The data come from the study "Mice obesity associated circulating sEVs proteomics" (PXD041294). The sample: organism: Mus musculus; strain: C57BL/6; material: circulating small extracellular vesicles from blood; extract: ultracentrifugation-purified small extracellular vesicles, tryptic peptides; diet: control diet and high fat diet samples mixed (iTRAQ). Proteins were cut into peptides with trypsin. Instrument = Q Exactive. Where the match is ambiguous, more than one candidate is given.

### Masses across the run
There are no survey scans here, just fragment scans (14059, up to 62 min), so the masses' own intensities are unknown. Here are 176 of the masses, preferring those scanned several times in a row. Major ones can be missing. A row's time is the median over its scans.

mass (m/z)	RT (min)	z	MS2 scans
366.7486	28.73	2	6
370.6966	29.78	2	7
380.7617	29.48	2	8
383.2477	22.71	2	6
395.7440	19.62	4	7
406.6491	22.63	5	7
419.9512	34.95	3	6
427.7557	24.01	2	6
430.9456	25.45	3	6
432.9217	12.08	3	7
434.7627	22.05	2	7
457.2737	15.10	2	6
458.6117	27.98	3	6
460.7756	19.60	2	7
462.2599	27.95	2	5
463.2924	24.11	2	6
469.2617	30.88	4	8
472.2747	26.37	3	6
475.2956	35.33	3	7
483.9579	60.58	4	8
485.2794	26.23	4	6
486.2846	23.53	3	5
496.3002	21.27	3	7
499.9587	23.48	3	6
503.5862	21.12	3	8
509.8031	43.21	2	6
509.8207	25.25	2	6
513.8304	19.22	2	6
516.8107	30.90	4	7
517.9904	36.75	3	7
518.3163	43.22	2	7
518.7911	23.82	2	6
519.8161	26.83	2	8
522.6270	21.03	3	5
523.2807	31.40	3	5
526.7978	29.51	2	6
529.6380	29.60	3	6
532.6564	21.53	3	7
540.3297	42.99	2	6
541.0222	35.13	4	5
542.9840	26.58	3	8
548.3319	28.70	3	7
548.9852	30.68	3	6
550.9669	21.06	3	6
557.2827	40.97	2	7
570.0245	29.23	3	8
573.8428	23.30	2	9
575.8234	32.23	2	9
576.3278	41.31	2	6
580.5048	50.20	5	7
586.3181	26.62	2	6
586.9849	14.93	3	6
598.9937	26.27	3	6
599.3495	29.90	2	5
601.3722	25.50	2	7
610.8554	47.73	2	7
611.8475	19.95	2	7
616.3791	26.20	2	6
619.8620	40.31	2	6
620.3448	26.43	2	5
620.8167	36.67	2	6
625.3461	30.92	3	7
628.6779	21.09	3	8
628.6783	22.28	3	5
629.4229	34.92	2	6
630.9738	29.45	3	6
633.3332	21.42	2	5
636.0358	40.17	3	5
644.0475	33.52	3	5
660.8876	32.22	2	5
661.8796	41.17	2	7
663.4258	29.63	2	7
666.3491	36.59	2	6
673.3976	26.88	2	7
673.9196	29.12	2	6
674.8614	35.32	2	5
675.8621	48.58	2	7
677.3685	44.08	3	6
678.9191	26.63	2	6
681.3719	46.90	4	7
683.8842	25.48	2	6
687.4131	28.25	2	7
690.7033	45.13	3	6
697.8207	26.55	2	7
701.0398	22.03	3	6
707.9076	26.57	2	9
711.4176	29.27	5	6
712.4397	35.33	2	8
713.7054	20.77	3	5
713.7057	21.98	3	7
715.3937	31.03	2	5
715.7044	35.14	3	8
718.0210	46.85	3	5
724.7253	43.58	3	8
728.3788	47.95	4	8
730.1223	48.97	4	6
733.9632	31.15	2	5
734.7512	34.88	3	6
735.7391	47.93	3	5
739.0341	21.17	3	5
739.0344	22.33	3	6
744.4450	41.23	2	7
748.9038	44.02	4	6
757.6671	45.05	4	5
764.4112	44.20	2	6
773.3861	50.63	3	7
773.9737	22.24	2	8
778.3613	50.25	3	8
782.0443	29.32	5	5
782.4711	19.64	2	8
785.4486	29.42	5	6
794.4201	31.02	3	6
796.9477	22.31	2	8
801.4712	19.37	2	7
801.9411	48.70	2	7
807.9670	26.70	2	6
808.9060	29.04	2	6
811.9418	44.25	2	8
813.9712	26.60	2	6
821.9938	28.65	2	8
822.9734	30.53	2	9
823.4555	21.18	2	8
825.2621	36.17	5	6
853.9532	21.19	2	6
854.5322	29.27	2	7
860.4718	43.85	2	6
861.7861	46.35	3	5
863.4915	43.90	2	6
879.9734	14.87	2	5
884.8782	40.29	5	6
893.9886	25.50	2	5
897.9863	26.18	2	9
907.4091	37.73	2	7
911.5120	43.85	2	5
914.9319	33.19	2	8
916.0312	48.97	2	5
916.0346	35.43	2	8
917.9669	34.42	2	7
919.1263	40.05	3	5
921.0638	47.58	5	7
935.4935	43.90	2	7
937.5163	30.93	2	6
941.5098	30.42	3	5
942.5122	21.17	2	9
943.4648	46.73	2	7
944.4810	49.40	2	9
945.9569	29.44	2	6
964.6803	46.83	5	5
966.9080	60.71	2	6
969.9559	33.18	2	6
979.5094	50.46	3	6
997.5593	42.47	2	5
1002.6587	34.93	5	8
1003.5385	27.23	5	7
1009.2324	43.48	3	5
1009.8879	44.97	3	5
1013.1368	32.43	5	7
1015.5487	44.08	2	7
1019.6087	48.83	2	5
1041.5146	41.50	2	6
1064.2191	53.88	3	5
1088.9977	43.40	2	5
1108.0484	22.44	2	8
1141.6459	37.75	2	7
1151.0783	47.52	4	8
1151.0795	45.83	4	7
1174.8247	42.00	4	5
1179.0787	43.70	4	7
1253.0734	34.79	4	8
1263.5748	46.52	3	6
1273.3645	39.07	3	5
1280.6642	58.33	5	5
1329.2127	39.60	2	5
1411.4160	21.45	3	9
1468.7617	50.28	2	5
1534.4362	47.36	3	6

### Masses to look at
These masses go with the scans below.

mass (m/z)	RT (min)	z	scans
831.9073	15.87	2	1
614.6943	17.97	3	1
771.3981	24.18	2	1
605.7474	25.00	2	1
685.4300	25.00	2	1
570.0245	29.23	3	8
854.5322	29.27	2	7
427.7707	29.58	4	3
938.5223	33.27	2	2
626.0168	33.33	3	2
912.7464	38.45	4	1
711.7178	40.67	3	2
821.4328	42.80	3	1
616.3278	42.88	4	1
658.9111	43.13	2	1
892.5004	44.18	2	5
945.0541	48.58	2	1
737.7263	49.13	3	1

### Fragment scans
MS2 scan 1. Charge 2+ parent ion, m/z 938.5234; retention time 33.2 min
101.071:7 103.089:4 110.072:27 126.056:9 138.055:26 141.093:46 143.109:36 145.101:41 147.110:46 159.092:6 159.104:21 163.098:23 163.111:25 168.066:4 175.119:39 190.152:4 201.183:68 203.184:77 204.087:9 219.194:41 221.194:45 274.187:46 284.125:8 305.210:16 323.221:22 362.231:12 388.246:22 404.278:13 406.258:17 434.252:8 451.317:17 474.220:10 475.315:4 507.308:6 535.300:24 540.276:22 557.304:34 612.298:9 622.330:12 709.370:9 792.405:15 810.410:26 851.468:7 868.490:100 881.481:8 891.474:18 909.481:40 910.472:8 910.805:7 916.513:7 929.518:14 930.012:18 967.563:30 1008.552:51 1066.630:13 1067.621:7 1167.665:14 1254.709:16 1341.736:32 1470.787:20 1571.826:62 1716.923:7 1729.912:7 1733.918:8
Likeliest peptide: [iTRAQ8plex]-TESSTVVPTLPGEVR
Probability: 0.99
What each peak is: 175.119: y1+ | 274.187: y2+ | 284.125: internal PGE | 406.258: b1+ | 507.308: a2+ | 535.300: b2+ | 540.276: y5-NH3+ | 557.304: y5+ | 622.330: b3+ | 709.370: b4+ | 792.405: b5-H2O+ | 810.410: b5+ | 851.468: y8-NH3+ | 868.490: y8+ | 891.474: b6-H2O+ | 909.481: b6+ | 929.518: precursor-H2O++ | 930.012: precursor-NH3++ | 967.563: y9+ | 1008.552: b7+ | 1066.630: y10+ | 1167.665: y11+ | 1254.709: y12+ | 1341.736: y13+ | 1470.787: y14+

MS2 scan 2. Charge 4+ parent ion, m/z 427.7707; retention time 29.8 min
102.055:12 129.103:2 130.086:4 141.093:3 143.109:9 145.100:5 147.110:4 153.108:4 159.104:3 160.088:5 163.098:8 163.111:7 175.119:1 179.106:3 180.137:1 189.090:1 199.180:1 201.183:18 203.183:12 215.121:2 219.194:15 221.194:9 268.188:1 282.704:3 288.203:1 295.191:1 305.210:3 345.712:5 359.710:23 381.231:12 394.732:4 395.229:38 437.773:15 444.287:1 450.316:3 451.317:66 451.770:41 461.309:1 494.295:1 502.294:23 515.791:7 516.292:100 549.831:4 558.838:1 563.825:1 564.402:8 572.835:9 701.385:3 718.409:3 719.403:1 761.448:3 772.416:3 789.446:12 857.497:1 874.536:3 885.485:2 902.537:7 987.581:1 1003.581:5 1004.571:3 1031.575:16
Likeliest peptide: [iTRAQ8plex]-RQEALELIK[iTRAQ8plex]
Probability: 0.99
What each peak is: 102.055: E immonium | 282.704: y2++ | 295.191: b2++ | 305.210: tag ion | 359.710: b3++ | 395.229: b4++ | 451.317: y1+ | 451.770: b5++ | 461.309: b1+ | 516.292: b6++ | 563.825: b7-H2O++ | 564.402: y2+ | 572.835: b7++ | 701.385: b3-NH3+ | 718.409: b3+ | 772.416: b4-NH3+ | 789.446: b4+ | 874.536: a5+ | 902.537: b5+ | 1003.581: a6+ | 1031.575: b6+

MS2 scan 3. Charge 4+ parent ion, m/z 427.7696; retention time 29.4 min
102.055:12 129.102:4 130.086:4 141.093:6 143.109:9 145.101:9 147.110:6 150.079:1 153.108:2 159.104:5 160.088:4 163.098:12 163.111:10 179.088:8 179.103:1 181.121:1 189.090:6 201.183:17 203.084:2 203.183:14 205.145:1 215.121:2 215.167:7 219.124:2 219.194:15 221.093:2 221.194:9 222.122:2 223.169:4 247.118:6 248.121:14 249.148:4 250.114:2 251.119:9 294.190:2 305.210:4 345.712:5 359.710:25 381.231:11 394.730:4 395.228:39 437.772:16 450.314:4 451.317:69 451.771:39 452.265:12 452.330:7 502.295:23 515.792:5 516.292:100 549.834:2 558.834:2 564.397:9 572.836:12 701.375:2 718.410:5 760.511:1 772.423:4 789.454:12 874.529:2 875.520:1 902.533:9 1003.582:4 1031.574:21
The same precursor as scan 2 and at about the same time. The peaks in common include scan 2's b4++, b5+, b5++, b6+, b6++, b7++, y1+ and y2+.
Likeliest peptide: [iTRAQ8plex]-RQEALELIK[iTRAQ8plex]
Probability: 0.99
What each peak is: 102.055: E immonium | 305.210: tag ion | 359.710: b3++ | 395.228: b4++ | 451.317: y1+ | 451.771: b5++ | 516.292: b6++ | 564.397: y2+ | 572.836: b7++ | 718.410: b3+ | 772.423: b4-NH3+ | 789.454: b4+ | 902.533: b5+ | 1003.582: a6+ | 1031.574: b6+

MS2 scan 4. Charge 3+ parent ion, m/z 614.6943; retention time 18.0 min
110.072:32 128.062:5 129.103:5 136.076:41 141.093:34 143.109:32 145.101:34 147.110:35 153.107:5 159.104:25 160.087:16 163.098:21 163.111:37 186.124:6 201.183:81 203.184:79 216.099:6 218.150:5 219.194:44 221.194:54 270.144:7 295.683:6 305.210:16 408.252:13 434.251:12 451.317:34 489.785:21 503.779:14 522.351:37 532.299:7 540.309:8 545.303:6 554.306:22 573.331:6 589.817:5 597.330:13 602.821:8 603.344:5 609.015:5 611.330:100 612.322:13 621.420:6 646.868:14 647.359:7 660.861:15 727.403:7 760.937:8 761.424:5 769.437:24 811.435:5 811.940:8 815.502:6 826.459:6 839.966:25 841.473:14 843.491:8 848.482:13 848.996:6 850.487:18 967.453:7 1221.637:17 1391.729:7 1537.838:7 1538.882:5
Likeliest peptide: [iTRAQ8plex]-ERPGVYTNVAK[iTRAQ8plex]
Probability: 0.99
What each peak is: 136.076: Y immonium | 295.683: b2++ | 305.210: tag ion | 434.251: b1+ | 451.317: y1+ | 503.779: b6++ | 522.351: y2+ | 545.303: b7-H2O++ | 554.306: b7++ | 573.331: b2-NH3+ | 602.821: b8-NH3++ | 609.015: precursor-NH3+++ | 611.330: b8++ | 621.420: y3+ | 660.861: b9++ | 727.403: b4-NH3+ | 815.502: a5+ | 826.459: b5-NH3+ | 843.491: b5+ | 1221.637: b8+ | 1391.729: b10+

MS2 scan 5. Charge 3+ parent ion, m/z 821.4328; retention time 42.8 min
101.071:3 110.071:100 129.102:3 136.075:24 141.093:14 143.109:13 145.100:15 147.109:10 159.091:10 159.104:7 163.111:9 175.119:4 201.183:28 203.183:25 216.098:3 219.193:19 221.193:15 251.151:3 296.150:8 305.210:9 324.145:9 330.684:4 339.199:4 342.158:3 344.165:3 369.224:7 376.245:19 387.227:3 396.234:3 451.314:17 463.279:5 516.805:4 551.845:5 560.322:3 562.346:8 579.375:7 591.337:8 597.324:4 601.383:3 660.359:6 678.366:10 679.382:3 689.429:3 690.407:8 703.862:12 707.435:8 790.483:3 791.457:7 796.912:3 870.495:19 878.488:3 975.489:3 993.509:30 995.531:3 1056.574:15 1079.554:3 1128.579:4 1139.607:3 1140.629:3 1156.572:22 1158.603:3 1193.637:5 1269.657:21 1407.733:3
Likeliest peptide: [iTRAQ8plex]-ASQSISDYLHWYQQK[iTRAQ8plex]
Probability: 0.99
What each peak is: 101.071: Q immonium | 110.071: H immonium | 136.075: Y immonium | 159.091: W immonium | 216.098: internal SQ | 251.151: internal LH | 296.150: internal HW-CO | 305.210: tag ion | 324.145: internal HW | 376.245: b1+ | 451.314: y1+ | 463.279: b2+ | 562.346: y2-NH3+ | 579.375: y2+ | 591.337: b3+ | 597.324: y6++ | 660.359: b4-H2O+ | 678.366: b4+ | 690.407: y3-NH3+ | 703.862: b10++ | 707.435: y3+ | 791.457: b5+ | 796.912: b11++ | 870.495: y4+ | 878.488: b6+ | 975.489: b7-H2O+ | 993.509: b7+ | 1056.574: y5+ | 1128.579: a8+ | 1156.572: b8+ | 1193.637: y6+ | 1269.657: b9+

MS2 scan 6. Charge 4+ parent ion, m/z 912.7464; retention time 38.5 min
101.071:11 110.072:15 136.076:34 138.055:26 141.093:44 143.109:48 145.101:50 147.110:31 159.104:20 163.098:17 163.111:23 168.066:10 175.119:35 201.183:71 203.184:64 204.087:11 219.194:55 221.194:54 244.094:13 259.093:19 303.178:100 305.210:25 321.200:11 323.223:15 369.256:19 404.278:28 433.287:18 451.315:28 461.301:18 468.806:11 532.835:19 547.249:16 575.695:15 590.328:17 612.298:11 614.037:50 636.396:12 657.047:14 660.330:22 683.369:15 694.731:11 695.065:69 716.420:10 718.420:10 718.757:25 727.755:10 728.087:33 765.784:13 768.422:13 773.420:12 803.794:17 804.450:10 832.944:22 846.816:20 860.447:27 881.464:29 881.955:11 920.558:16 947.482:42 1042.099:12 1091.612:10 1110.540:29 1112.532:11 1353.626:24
Likeliest peptide: [iTRAQ8plex]-K[iTRAQ8plex]QAQVK[iTRAQ8plex]EN[Deamidated]ENVINEYSSILEDQR
Probability: 0.85
Other candidates: [iTRAQ8plex]-K[iTRAQ8plex]QAQVK[iTRAQ8plex]ENEN[Deamidated]VINEYSSILEDQR 0.10
These differ only in where the modification sits.
What each peak is (best match): 101.071: Q immonium | 136.076: Y immonium | 175.119: y1+ | 244.094: internal EN | 303.178: y2+ | 305.210: tag ion | 369.256: b1++ | 433.287: b2++ | 468.806: b3++ | 532.835: b4++ | 547.249: y4+ | 575.695: b7+++ | 614.037: b8+++ | 657.047: b9+++ | 660.330: y5+ | 695.065: b10+++ | 728.087: b11+++ | 765.784: b12+++ | 773.420: y6+ | 803.794: b13+++ | 846.816: b14+++ | 860.447: y7+ | 920.558: b8++ | 947.482: y8+ | 1042.099: b10++ | 1091.612: b11++ | 1110.540: y9+ | 1353.626: y11+

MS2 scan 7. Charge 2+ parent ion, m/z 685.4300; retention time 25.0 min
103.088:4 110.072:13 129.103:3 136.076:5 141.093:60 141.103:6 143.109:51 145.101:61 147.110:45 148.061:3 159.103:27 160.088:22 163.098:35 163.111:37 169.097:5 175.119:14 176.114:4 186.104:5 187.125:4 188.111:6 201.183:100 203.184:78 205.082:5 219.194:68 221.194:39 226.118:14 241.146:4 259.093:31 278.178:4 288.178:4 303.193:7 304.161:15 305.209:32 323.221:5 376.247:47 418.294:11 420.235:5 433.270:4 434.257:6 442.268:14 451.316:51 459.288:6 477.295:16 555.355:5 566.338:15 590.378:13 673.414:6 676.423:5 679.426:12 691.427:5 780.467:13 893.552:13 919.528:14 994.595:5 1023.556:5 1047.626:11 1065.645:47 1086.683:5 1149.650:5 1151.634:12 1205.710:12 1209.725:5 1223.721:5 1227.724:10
Likeliest peptide: [iTRAQ8plex]-ATLTIDK[iTRAQ8plex]
Probability: 0.65
Other candidates: [iTRAQ8plex]-ATLTVEK[iTRAQ8plex] 0.30
Another sequence also explains some of the peaks.
What each peak is (best match): 305.209: tag ion | 376.247: b1+ | 451.316: y1+ | 459.288: b2-H2O+ | 477.295: b2+ | 566.338: y2+ | 590.378: b3+ | 673.414: b4-H2O+ | 676.423: precursor-H2O++ | 679.426: y3+ | 691.427: b4+ | 780.467: y4+ | 893.552: y5+ | 919.528: b6+ | 994.595: y6+

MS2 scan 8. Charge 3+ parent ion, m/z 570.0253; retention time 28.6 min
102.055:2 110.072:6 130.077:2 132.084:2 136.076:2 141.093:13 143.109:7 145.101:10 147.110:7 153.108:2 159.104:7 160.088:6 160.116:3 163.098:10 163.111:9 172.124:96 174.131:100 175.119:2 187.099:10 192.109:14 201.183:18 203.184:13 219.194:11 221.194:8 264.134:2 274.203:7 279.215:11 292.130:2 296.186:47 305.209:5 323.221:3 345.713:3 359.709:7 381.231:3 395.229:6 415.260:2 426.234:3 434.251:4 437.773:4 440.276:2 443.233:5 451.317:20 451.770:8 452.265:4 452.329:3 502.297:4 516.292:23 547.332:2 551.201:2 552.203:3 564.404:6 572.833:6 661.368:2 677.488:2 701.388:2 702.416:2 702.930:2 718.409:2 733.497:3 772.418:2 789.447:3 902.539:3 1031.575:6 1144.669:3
Same neutral mass as scan 2, in a different charge state. The peaks in common include that scan's b4++, b5+, b5++, b6+, b6++, b7++, y1+ and y2+.
Likeliest peptide: [iTRAQ8plex]-RQEALELIK[iTRAQ8plex]
Probability: 0.99
What each peak is: 102.055: E immonium | 359.709: b3++ | 395.229: b4++ | 451.317: y1+ | 451.770: b5++ | 516.292: b6++ | 564.404: y2+ | 572.833: b7++ | 677.488: y3+ | 701.388: b3-NH3+ | 718.409: b3+ | 772.418: b4-NH3+ | 789.447: b4+ | 902.539: b5+ | 1031.575: b6+ | 1144.669: b7+

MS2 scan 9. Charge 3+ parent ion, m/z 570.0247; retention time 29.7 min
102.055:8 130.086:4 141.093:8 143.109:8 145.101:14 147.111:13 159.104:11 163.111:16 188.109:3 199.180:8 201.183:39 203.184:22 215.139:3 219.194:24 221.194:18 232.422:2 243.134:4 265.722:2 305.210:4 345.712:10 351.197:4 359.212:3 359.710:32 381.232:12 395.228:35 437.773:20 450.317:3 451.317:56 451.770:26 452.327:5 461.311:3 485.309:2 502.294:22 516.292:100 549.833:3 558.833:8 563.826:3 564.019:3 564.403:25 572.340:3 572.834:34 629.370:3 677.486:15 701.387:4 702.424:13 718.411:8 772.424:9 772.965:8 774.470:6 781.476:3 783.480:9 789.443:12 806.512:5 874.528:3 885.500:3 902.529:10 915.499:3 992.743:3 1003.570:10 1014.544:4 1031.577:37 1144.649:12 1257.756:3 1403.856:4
Same neutral mass as scan 2, in a different charge state and at about the same time. Recurring here: that scan's b4++, b5+, b5++, b6+, b6++, b7++, y1+ and y2+.
Likeliest peptide: [iTRAQ8plex]-RQEALELIK[iTRAQ8plex]
Probability: 0.99
What each peak is: 102.055: E immonium | 215.139: internal LE-CO | 243.134: internal LE | 305.210: tag ion | 351.197: b3-NH3++ | 359.710: b3++ | 395.228: b4++ | 451.317: y1+ | 451.770: b5++ | 461.311: b1+ | 516.292: b6++ | 563.826: b7-H2O++ | 564.019: precursor-H2O+++ | 564.403: y2+ | 572.340: b2-NH3+ | 572.834: b7++ | 629.370: b8++ | 677.486: y3+ | 701.387: b3-NH3+ | 718.411: b3+ | 772.424: b4-NH3+ | 789.443: b4+ | 885.500: b5-NH3+ | 902.529: b5+ | 1014.544: b6-NH3+ | 1031.577: b6+ | 1144.649: b7+ | 1257.756: b8+

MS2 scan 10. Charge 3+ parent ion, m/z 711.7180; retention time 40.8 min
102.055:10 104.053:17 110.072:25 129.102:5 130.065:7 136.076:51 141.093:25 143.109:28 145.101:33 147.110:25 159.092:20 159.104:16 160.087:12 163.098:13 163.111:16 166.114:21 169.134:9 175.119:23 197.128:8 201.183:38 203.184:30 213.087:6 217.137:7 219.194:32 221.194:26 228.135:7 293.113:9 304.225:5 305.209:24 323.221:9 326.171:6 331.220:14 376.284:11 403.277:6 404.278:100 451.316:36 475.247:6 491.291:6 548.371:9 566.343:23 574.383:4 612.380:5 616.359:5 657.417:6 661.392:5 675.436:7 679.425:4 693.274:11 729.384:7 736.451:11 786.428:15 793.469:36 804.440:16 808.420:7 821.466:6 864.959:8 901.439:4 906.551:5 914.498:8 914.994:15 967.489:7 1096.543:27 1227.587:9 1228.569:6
Likeliest peptide: [iTRAQ8plex]-VPDSTYEMIGGLDK[iTRAQ8plex]
Probability: 0.99
What each peak is: 102.055: E immonium | 104.053: M immonium | 136.076: Y immonium | 228.135: internal IGG | 305.209: tag ion | 376.284: a1+ | 404.278: b1+ | 451.316: y1+ | 566.343: y2+ | 616.359: b3+ | 679.425: y3+ | 693.274: internal PDSTYE | 736.451: y4+ | 786.428: b5-H2O+ | 793.469: y5+ | 804.440: b5+ | 906.551: y6+ | 967.489: b6+ | 1096.543: b7+ | 1227.587: b8+

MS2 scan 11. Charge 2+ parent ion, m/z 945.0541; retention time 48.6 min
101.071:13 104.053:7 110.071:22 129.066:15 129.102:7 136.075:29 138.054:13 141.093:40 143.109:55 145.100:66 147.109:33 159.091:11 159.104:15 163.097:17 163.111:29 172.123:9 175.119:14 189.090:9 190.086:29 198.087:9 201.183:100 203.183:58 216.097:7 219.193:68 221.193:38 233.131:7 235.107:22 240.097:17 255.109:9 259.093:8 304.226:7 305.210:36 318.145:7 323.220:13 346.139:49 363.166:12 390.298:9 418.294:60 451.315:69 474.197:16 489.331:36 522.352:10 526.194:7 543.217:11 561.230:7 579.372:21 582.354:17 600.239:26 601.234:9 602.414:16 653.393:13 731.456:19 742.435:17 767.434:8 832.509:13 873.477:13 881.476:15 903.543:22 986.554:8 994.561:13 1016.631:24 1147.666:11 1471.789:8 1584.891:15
Likeliest peptide: [iTRAQ8plex]-LALETALMYGAK[iTRAQ8plex]
Probability: 0.99
What each peak is: 104.053: M immonium | 136.075: Y immonium | 305.210: tag ion | 390.298: a1+ | 418.294: b1+ | 451.315: y1+ | 489.331: b2+ | 522.352: y2+ | 579.372: y3+ | 602.414: b3+ | 731.456: b4+ | 742.435: y4+ | 832.509: b5+ | 873.477: y5+ | 903.543: b6+ | 986.554: y6+ | 1016.631: b7+ | 1147.666: b8+

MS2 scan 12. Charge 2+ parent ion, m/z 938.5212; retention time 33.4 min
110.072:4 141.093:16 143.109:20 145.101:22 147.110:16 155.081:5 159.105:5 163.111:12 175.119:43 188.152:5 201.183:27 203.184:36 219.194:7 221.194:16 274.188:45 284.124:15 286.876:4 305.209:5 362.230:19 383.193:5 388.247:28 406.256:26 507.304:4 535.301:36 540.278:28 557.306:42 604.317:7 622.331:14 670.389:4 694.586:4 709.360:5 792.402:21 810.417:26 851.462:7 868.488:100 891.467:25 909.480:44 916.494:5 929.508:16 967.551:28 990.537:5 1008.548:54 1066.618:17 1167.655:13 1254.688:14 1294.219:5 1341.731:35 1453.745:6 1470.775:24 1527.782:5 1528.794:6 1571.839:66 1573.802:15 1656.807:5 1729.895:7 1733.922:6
The same precursor as scan 1 and at about the same time. Recurring here: that scan's y5+, y8+, y9+, y10+, y11+, y12+, y13+ and y14+.
Likeliest peptide: [iTRAQ8plex]-TESSTVVPTLPGEVR
Probability: 0.99
What each peak is: 155.081: internal PG | 175.119: y1+ | 274.188: y2+ | 284.124: internal PGE | 305.209: tag ion | 383.193: internal PGEV | 406.256: b1+ | 507.304: a2+ | 535.301: b2+ | 540.278: y5-NH3+ | 557.306: y5+ | 604.317: b3-H2O+ | 622.331: b3+ | 670.389: y6+ | 709.360: b4+ | 792.402: b5-H2O+ | 810.417: b5+ | 851.462: y8-NH3+ | 868.488: y8+ | 891.467: b6-H2O+ | 909.480: b6+ | 929.508: precursor-H2O++ | 967.551: y9+ | 990.537: b7-H2O+ | 1008.548: b7+ | 1066.618: y10+ | 1167.655: y11+ | 1254.688: y12+ | 1341.731: y13+ | 1453.745: y14-NH3+ | 1470.775: y14+

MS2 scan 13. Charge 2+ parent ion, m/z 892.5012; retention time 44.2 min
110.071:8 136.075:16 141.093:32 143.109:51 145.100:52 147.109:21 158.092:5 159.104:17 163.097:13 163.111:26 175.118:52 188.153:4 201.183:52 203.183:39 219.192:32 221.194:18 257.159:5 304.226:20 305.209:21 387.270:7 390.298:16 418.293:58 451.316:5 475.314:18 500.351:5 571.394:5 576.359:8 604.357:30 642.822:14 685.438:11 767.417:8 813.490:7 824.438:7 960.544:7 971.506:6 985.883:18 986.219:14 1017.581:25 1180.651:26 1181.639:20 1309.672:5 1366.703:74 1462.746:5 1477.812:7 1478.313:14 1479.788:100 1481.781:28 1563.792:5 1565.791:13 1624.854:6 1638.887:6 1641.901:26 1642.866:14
Likeliest peptide: [iTRAQ8plex]-LGEYGFQNAILVR
Probability: 0.99
What each peak is: 136.075: Y immonium | 158.092: y1-NH3+ | 175.118: y1+ | 257.159: y2-NH3+ | 305.209: tag ion | 387.270: y3+ | 390.298: a1+ | 418.293: b1+ | 475.314: b2+ | 500.351: y4+ | 571.394: y5+ | 576.359: a3+ | 604.357: b3+ | 685.438: y6+ | 767.417: b4+ | 813.490: y7+ | 824.438: b5+ | 960.544: y8+ | 971.506: b6+ | 1017.581: y9+ | 1180.651: y10+ | 1309.672: y11+ | 1366.703: y12+

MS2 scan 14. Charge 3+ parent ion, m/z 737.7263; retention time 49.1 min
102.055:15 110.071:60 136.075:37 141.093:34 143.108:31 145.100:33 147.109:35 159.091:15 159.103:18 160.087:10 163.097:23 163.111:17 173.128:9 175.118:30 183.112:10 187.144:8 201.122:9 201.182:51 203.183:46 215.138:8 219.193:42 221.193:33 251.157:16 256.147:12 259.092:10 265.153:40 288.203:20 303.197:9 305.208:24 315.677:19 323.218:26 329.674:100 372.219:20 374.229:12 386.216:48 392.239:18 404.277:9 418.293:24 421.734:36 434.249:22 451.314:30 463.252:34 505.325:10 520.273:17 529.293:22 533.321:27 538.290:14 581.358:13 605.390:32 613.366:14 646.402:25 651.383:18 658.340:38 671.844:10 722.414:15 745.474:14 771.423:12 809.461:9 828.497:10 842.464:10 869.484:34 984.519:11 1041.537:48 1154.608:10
Likeliest peptide: [iTRAQ8plex]-SHEIATNLGDFAISLYR
Probability: 0.99
What each peak is: 102.055: E immonium | 110.071: H immonium | 136.075: Y immonium | 173.128: internal IS-CO | 175.118: y1+ | 183.112: internal IS-H2O | 201.122: internal IS | 256.147: b2-H2O++ | 265.153: b2++ | 305.208: tag ion | 329.674: b3++ | 386.216: b4++ | 392.239: b1+ | 421.734: b5++ | 463.252: b6-H2O++ | 520.273: b7-H2O++ | 529.293: b2+ | 538.290: y4+ | 651.383: y5+ | 658.340: b3+ | 671.844: b10++ | 722.414: y6+ | 771.423: b4+ | 842.464: b5+ | 869.484: y7+ | 984.519: y8+ | 1041.537: y9+ | 1154.608: y10+

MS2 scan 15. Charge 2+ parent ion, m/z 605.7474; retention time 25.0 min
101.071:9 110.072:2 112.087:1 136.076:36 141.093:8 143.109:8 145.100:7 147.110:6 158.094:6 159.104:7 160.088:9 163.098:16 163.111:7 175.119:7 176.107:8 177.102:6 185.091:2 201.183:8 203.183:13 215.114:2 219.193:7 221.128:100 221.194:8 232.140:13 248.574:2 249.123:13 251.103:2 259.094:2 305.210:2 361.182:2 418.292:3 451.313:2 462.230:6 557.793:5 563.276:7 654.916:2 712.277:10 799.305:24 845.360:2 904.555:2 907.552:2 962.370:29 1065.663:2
Likeliest peptide: not identified

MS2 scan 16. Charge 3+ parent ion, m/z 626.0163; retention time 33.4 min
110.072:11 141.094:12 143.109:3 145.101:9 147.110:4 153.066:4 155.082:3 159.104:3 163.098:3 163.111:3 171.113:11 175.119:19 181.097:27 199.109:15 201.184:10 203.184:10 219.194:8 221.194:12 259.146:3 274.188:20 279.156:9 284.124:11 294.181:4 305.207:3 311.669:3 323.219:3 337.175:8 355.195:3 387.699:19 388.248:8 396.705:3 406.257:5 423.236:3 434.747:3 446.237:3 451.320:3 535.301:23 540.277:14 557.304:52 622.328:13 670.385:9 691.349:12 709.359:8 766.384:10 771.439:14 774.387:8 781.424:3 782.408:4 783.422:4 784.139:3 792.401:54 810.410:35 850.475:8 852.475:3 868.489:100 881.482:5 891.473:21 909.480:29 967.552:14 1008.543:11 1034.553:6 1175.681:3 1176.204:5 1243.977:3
Same neutral mass as scan 12, at another charge and at about the same time. The peaks in common include that scan's b6+, b7+, y1+, y2+, y5+, y6+, y8+ and y9+.
Likeliest peptide: [iTRAQ8plex]-TESSTVVPTLPGEVR
Probability: 0.99
What each peak is: 155.082: internal PG | 171.113: internal PT-CO | 175.119: y1+ | 181.097: internal PT-H2O | 199.109: internal PT | 274.188: y2+ | 279.156: y5++ | 284.124: internal PGE | 406.257: b1+ | 434.747: y8++ | 535.301: b2+ | 540.277: y5-NH3+ | 557.304: y5+ | 622.328: b3+ | 670.385: y6+ | 691.349: b4-H2O+ | 709.359: b4+ | 771.439: y7+ | 792.401: b5-H2O+ | 810.410: b5+ | 850.475: y8-H2O+ | 868.489: y8+ | 881.482: a6+ | 891.473: b6-H2O+ | 909.480: b6+ | 967.552: y9+ | 1008.543: b7+

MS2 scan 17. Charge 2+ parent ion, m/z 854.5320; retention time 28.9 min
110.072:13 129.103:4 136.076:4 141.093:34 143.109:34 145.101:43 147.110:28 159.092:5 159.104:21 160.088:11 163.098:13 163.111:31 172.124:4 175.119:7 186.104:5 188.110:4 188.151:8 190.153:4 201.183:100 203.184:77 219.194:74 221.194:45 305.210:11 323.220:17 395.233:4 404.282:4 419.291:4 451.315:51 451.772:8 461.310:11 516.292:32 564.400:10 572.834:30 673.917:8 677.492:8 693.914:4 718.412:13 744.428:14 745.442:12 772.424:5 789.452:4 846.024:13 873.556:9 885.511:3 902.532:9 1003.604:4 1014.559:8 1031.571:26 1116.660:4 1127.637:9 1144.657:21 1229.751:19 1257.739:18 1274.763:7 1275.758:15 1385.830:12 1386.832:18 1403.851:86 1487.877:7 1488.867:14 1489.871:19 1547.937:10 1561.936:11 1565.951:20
The same neutral mass as scan 3, in a different charge state. Recurring here: that scan's b4++, b5+, b5++, b6+, b6++, b7++, y1+ and y2+.
Likeliest peptide: [iTRAQ8plex]-RQEALELIK[iTRAQ8plex]
Probability: 0.99
What each peak is: 305.210: tag ion | 395.233: b4++ | 451.315: y1+ | 451.772: b5++ | 461.310: b1+ | 516.292: b6++ | 564.400: y2+ | 572.834: b7++ | 677.492: y3+ | 718.412: b3+ | 772.424: b4-NH3+ | 789.452: b4+ | 846.024: precursor-NH3++ | 885.511: b5-NH3+ | 902.532: b5+ | 1014.559: b6-NH3+ | 1031.571: b6+ | 1116.660: a7+ | 1127.637: b7-NH3+ | 1144.657: b7+ | 1229.751: y8-H2O+ | 1257.739: b8+

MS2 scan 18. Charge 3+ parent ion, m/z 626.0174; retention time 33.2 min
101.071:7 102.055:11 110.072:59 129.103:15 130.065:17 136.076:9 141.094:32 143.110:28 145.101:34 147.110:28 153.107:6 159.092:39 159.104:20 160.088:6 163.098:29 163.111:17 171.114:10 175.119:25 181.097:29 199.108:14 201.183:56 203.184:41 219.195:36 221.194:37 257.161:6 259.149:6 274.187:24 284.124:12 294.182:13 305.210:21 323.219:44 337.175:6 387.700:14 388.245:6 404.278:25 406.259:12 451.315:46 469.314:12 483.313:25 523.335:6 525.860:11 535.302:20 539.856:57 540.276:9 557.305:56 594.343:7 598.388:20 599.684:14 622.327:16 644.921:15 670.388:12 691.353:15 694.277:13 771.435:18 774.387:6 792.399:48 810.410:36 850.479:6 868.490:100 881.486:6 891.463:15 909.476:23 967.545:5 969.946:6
The same neutral mass as scan 1, at another charge and at about the same time. The peaks in common include scan 1's b3+, b5+, b6+, y1+, y2+, y5+, y8+ and y9+.
Likeliest peptide: [iTRAQ8plex]-TESSTVVPTLPGEVR
Probability: 0.99
What each peak is: 102.055: E immonium | 175.119: y1+ | 257.161: y2-NH3+ | 274.187: y2+ | 284.124: internal PGE | 305.210: tag ion | 406.259: b1+ | 535.302: b2+ | 540.276: y5-NH3+ | 557.305: y5+ | 594.343: a3+ | 622.327: b3+ | 670.388: y6+ | 691.353: b4-H2O+ | 771.435: y7+ | 792.399: b5-H2O+ | 810.410: b5+ | 850.479: y8-H2O+ | 868.490: y8+ | 881.486: a6+ | 891.463: b6-H2O+ | 909.476: b6+ | 967.545: y9+

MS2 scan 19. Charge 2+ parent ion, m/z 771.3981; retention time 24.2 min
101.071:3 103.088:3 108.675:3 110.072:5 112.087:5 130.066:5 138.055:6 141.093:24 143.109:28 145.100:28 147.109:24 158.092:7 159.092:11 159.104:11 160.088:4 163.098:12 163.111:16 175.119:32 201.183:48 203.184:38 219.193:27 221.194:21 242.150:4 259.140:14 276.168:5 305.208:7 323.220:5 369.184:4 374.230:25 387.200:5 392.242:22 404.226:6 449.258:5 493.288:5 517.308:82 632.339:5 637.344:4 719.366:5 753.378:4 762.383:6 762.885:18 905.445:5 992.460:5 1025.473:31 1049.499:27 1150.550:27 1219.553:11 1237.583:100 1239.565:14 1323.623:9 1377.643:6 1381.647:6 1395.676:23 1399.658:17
Likeliest peptide: [iTRAQ8plex]-STGSWSDLQTR
Probability: 0.99
What each peak is: 101.071: Q immonium | 112.087: R-NH3 immonium | 158.092: y1-NH3+ | 159.092: W immonium | 175.119: y1+ | 259.140: y2-NH3+ | 276.168: y2+ | 387.200: y3-NH3+ | 392.242: b1+ | 404.226: y3+ | 493.288: b2+ | 517.308: y4+ | 632.339: y5+ | 637.344: b4+ | 719.366: y6+ | 762.383: precursor-H2O++ | 762.885: precursor-NH3++ | 905.445: y7+ | 992.460: y8+ | 1025.473: b7+ | 1049.499: y9+ | 1150.550: y10+

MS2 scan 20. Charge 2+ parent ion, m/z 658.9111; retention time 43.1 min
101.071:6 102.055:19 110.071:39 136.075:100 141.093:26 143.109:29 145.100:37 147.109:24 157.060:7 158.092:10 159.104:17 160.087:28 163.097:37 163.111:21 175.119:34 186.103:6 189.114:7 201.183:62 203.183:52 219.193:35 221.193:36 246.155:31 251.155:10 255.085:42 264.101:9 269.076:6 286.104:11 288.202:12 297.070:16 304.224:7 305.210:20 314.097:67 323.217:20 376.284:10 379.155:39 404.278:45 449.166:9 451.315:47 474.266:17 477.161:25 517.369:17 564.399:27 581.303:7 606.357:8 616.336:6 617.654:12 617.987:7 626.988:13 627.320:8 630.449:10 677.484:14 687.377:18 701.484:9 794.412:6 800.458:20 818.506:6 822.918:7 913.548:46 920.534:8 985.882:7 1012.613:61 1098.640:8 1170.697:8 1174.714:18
Likeliest peptide: [iTRAQ8plex]-VLIALQEAR
Probability: 0.99
What each peak is: 101.071: Q immonium | 102.055: E immonium | 158.092: y1-NH3+ | 175.119: y1+ | 246.155: y2+ | 305.210: tag ion | 376.284: a1+ | 404.278: b1+ | 517.369: b2+ | 616.336: y5+ | 630.449: b3+ | 687.377: y6+ | 701.484: b4+ | 800.458: y7+ | 913.548: y8+

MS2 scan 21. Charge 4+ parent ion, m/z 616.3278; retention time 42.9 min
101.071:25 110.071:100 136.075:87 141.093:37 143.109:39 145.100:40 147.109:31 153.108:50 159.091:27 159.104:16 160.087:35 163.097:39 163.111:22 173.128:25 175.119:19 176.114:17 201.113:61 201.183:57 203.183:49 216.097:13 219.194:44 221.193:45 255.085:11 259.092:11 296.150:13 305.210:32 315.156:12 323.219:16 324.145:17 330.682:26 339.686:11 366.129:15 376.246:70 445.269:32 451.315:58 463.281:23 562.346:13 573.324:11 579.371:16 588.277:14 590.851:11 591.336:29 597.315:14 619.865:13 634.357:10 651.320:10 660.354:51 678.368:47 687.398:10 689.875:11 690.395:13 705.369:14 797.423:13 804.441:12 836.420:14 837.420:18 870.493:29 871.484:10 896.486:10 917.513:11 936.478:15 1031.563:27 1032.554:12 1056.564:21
The same neutral mass as scan 5, in a different charge state and at about the same time. Recurring here: scan 5's b2+, b3+, b4+, y1+, y2+, y4+, y5+ and y6++.
Likeliest peptide: [iTRAQ8plex]-ASQSISDYLHWYQQK[iTRAQ8plex]
Probability: 0.99
What each peak is: 101.071: Q immonium | 110.071: H immonium | 136.075: Y immonium | 159.091: W immonium | 305.210: tag ion | 366.129: internal SDY | 376.246: b1+ | 445.269: b2-H2O+ | 451.315: y1+ | 463.281: b2+ | 562.346: y2-NH3+ | 573.324: b3-H2O+ | 579.371: y2+ | 591.336: b3+ | 597.315: y6++ | 660.354: b4-H2O+ | 678.368: b4+ | 836.420: y10++ | 870.493: y4+ | 936.478: y12++ | 1056.564: y5+

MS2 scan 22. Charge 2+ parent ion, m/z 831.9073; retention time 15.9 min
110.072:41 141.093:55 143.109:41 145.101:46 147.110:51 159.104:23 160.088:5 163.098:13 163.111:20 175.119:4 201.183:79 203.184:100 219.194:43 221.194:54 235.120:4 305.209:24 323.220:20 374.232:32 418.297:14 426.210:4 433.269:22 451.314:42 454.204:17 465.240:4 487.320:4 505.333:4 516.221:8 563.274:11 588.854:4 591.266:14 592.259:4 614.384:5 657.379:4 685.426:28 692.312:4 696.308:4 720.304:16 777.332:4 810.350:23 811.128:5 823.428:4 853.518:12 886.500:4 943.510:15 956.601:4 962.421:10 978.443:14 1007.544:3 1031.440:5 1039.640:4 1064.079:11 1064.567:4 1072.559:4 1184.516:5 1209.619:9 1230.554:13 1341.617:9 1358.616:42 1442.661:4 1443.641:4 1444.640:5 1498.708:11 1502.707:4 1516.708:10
Likeliest peptide: [+304.2054]-C[+45.9877]HEGGQSYK[+304.2054]
Probability: 0.90
What each peak is: 110.072: H immonium | 426.210: a1+ | 451.314: y1+ | 454.204: b1+ | 516.221: b7-H2O++ | 563.274: a2+ | 591.266: b2+ | 614.384: y2+ | 692.312: a3+ | 720.304: b3+ | 777.332: b4+ | 886.500: y5+ | 943.510: y6+ | 962.421: b6+ | 1031.440: b7-H2O+ | 1072.559: y7+ | 1209.619: y8+

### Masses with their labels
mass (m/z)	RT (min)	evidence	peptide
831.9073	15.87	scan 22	[+304.2054]-C[+45.9877]HEGGQSYK[+304.2054]
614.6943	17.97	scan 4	[iTRAQ8plex]-ERPGVYTNVAK[iTRAQ8plex]
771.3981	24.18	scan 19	[iTRAQ8plex]-STGSWSDLQTR
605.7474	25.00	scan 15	not assigned
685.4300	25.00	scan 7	[iTRAQ8plex]-ATLTIDK[iTRAQ8plex] (uncertain)
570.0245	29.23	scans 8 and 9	[iTRAQ8plex]-RQEALELIK[iTRAQ8plex]
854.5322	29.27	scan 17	[iTRAQ8plex]-RQEALELIK[iTRAQ8plex]
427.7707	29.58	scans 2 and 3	[iTRAQ8plex]-RQEALELIK[iTRAQ8plex]
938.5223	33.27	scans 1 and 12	[iTRAQ8plex]-TESSTVVPTLPGEVR
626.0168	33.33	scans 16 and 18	[iTRAQ8plex]-TESSTVVPTLPGEVR
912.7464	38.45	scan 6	[iTRAQ8plex]-K[iTRAQ8plex]QAQVK[iTRAQ8plex]EN[Deamidated]ENVINEYSSILEDQR (site uncertain)
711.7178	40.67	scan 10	[iTRAQ8plex]-VPDSTYEMIGGLDK[iTRAQ8plex]
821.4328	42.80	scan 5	[iTRAQ8plex]-ASQSISDYLHWYQQK[iTRAQ8plex]
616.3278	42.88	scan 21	[iTRAQ8plex]-ASQSISDYLHWYQQK[iTRAQ8plex]
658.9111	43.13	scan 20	[iTRAQ8plex]-VLIALQEAR
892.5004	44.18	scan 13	[iTRAQ8plex]-LGEYGFQNAILVR
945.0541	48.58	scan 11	[iTRAQ8plex]-LALETALMYGAK[iTRAQ8plex]
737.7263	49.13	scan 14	[iTRAQ8plex]-SHEIATNLGDFAISLYR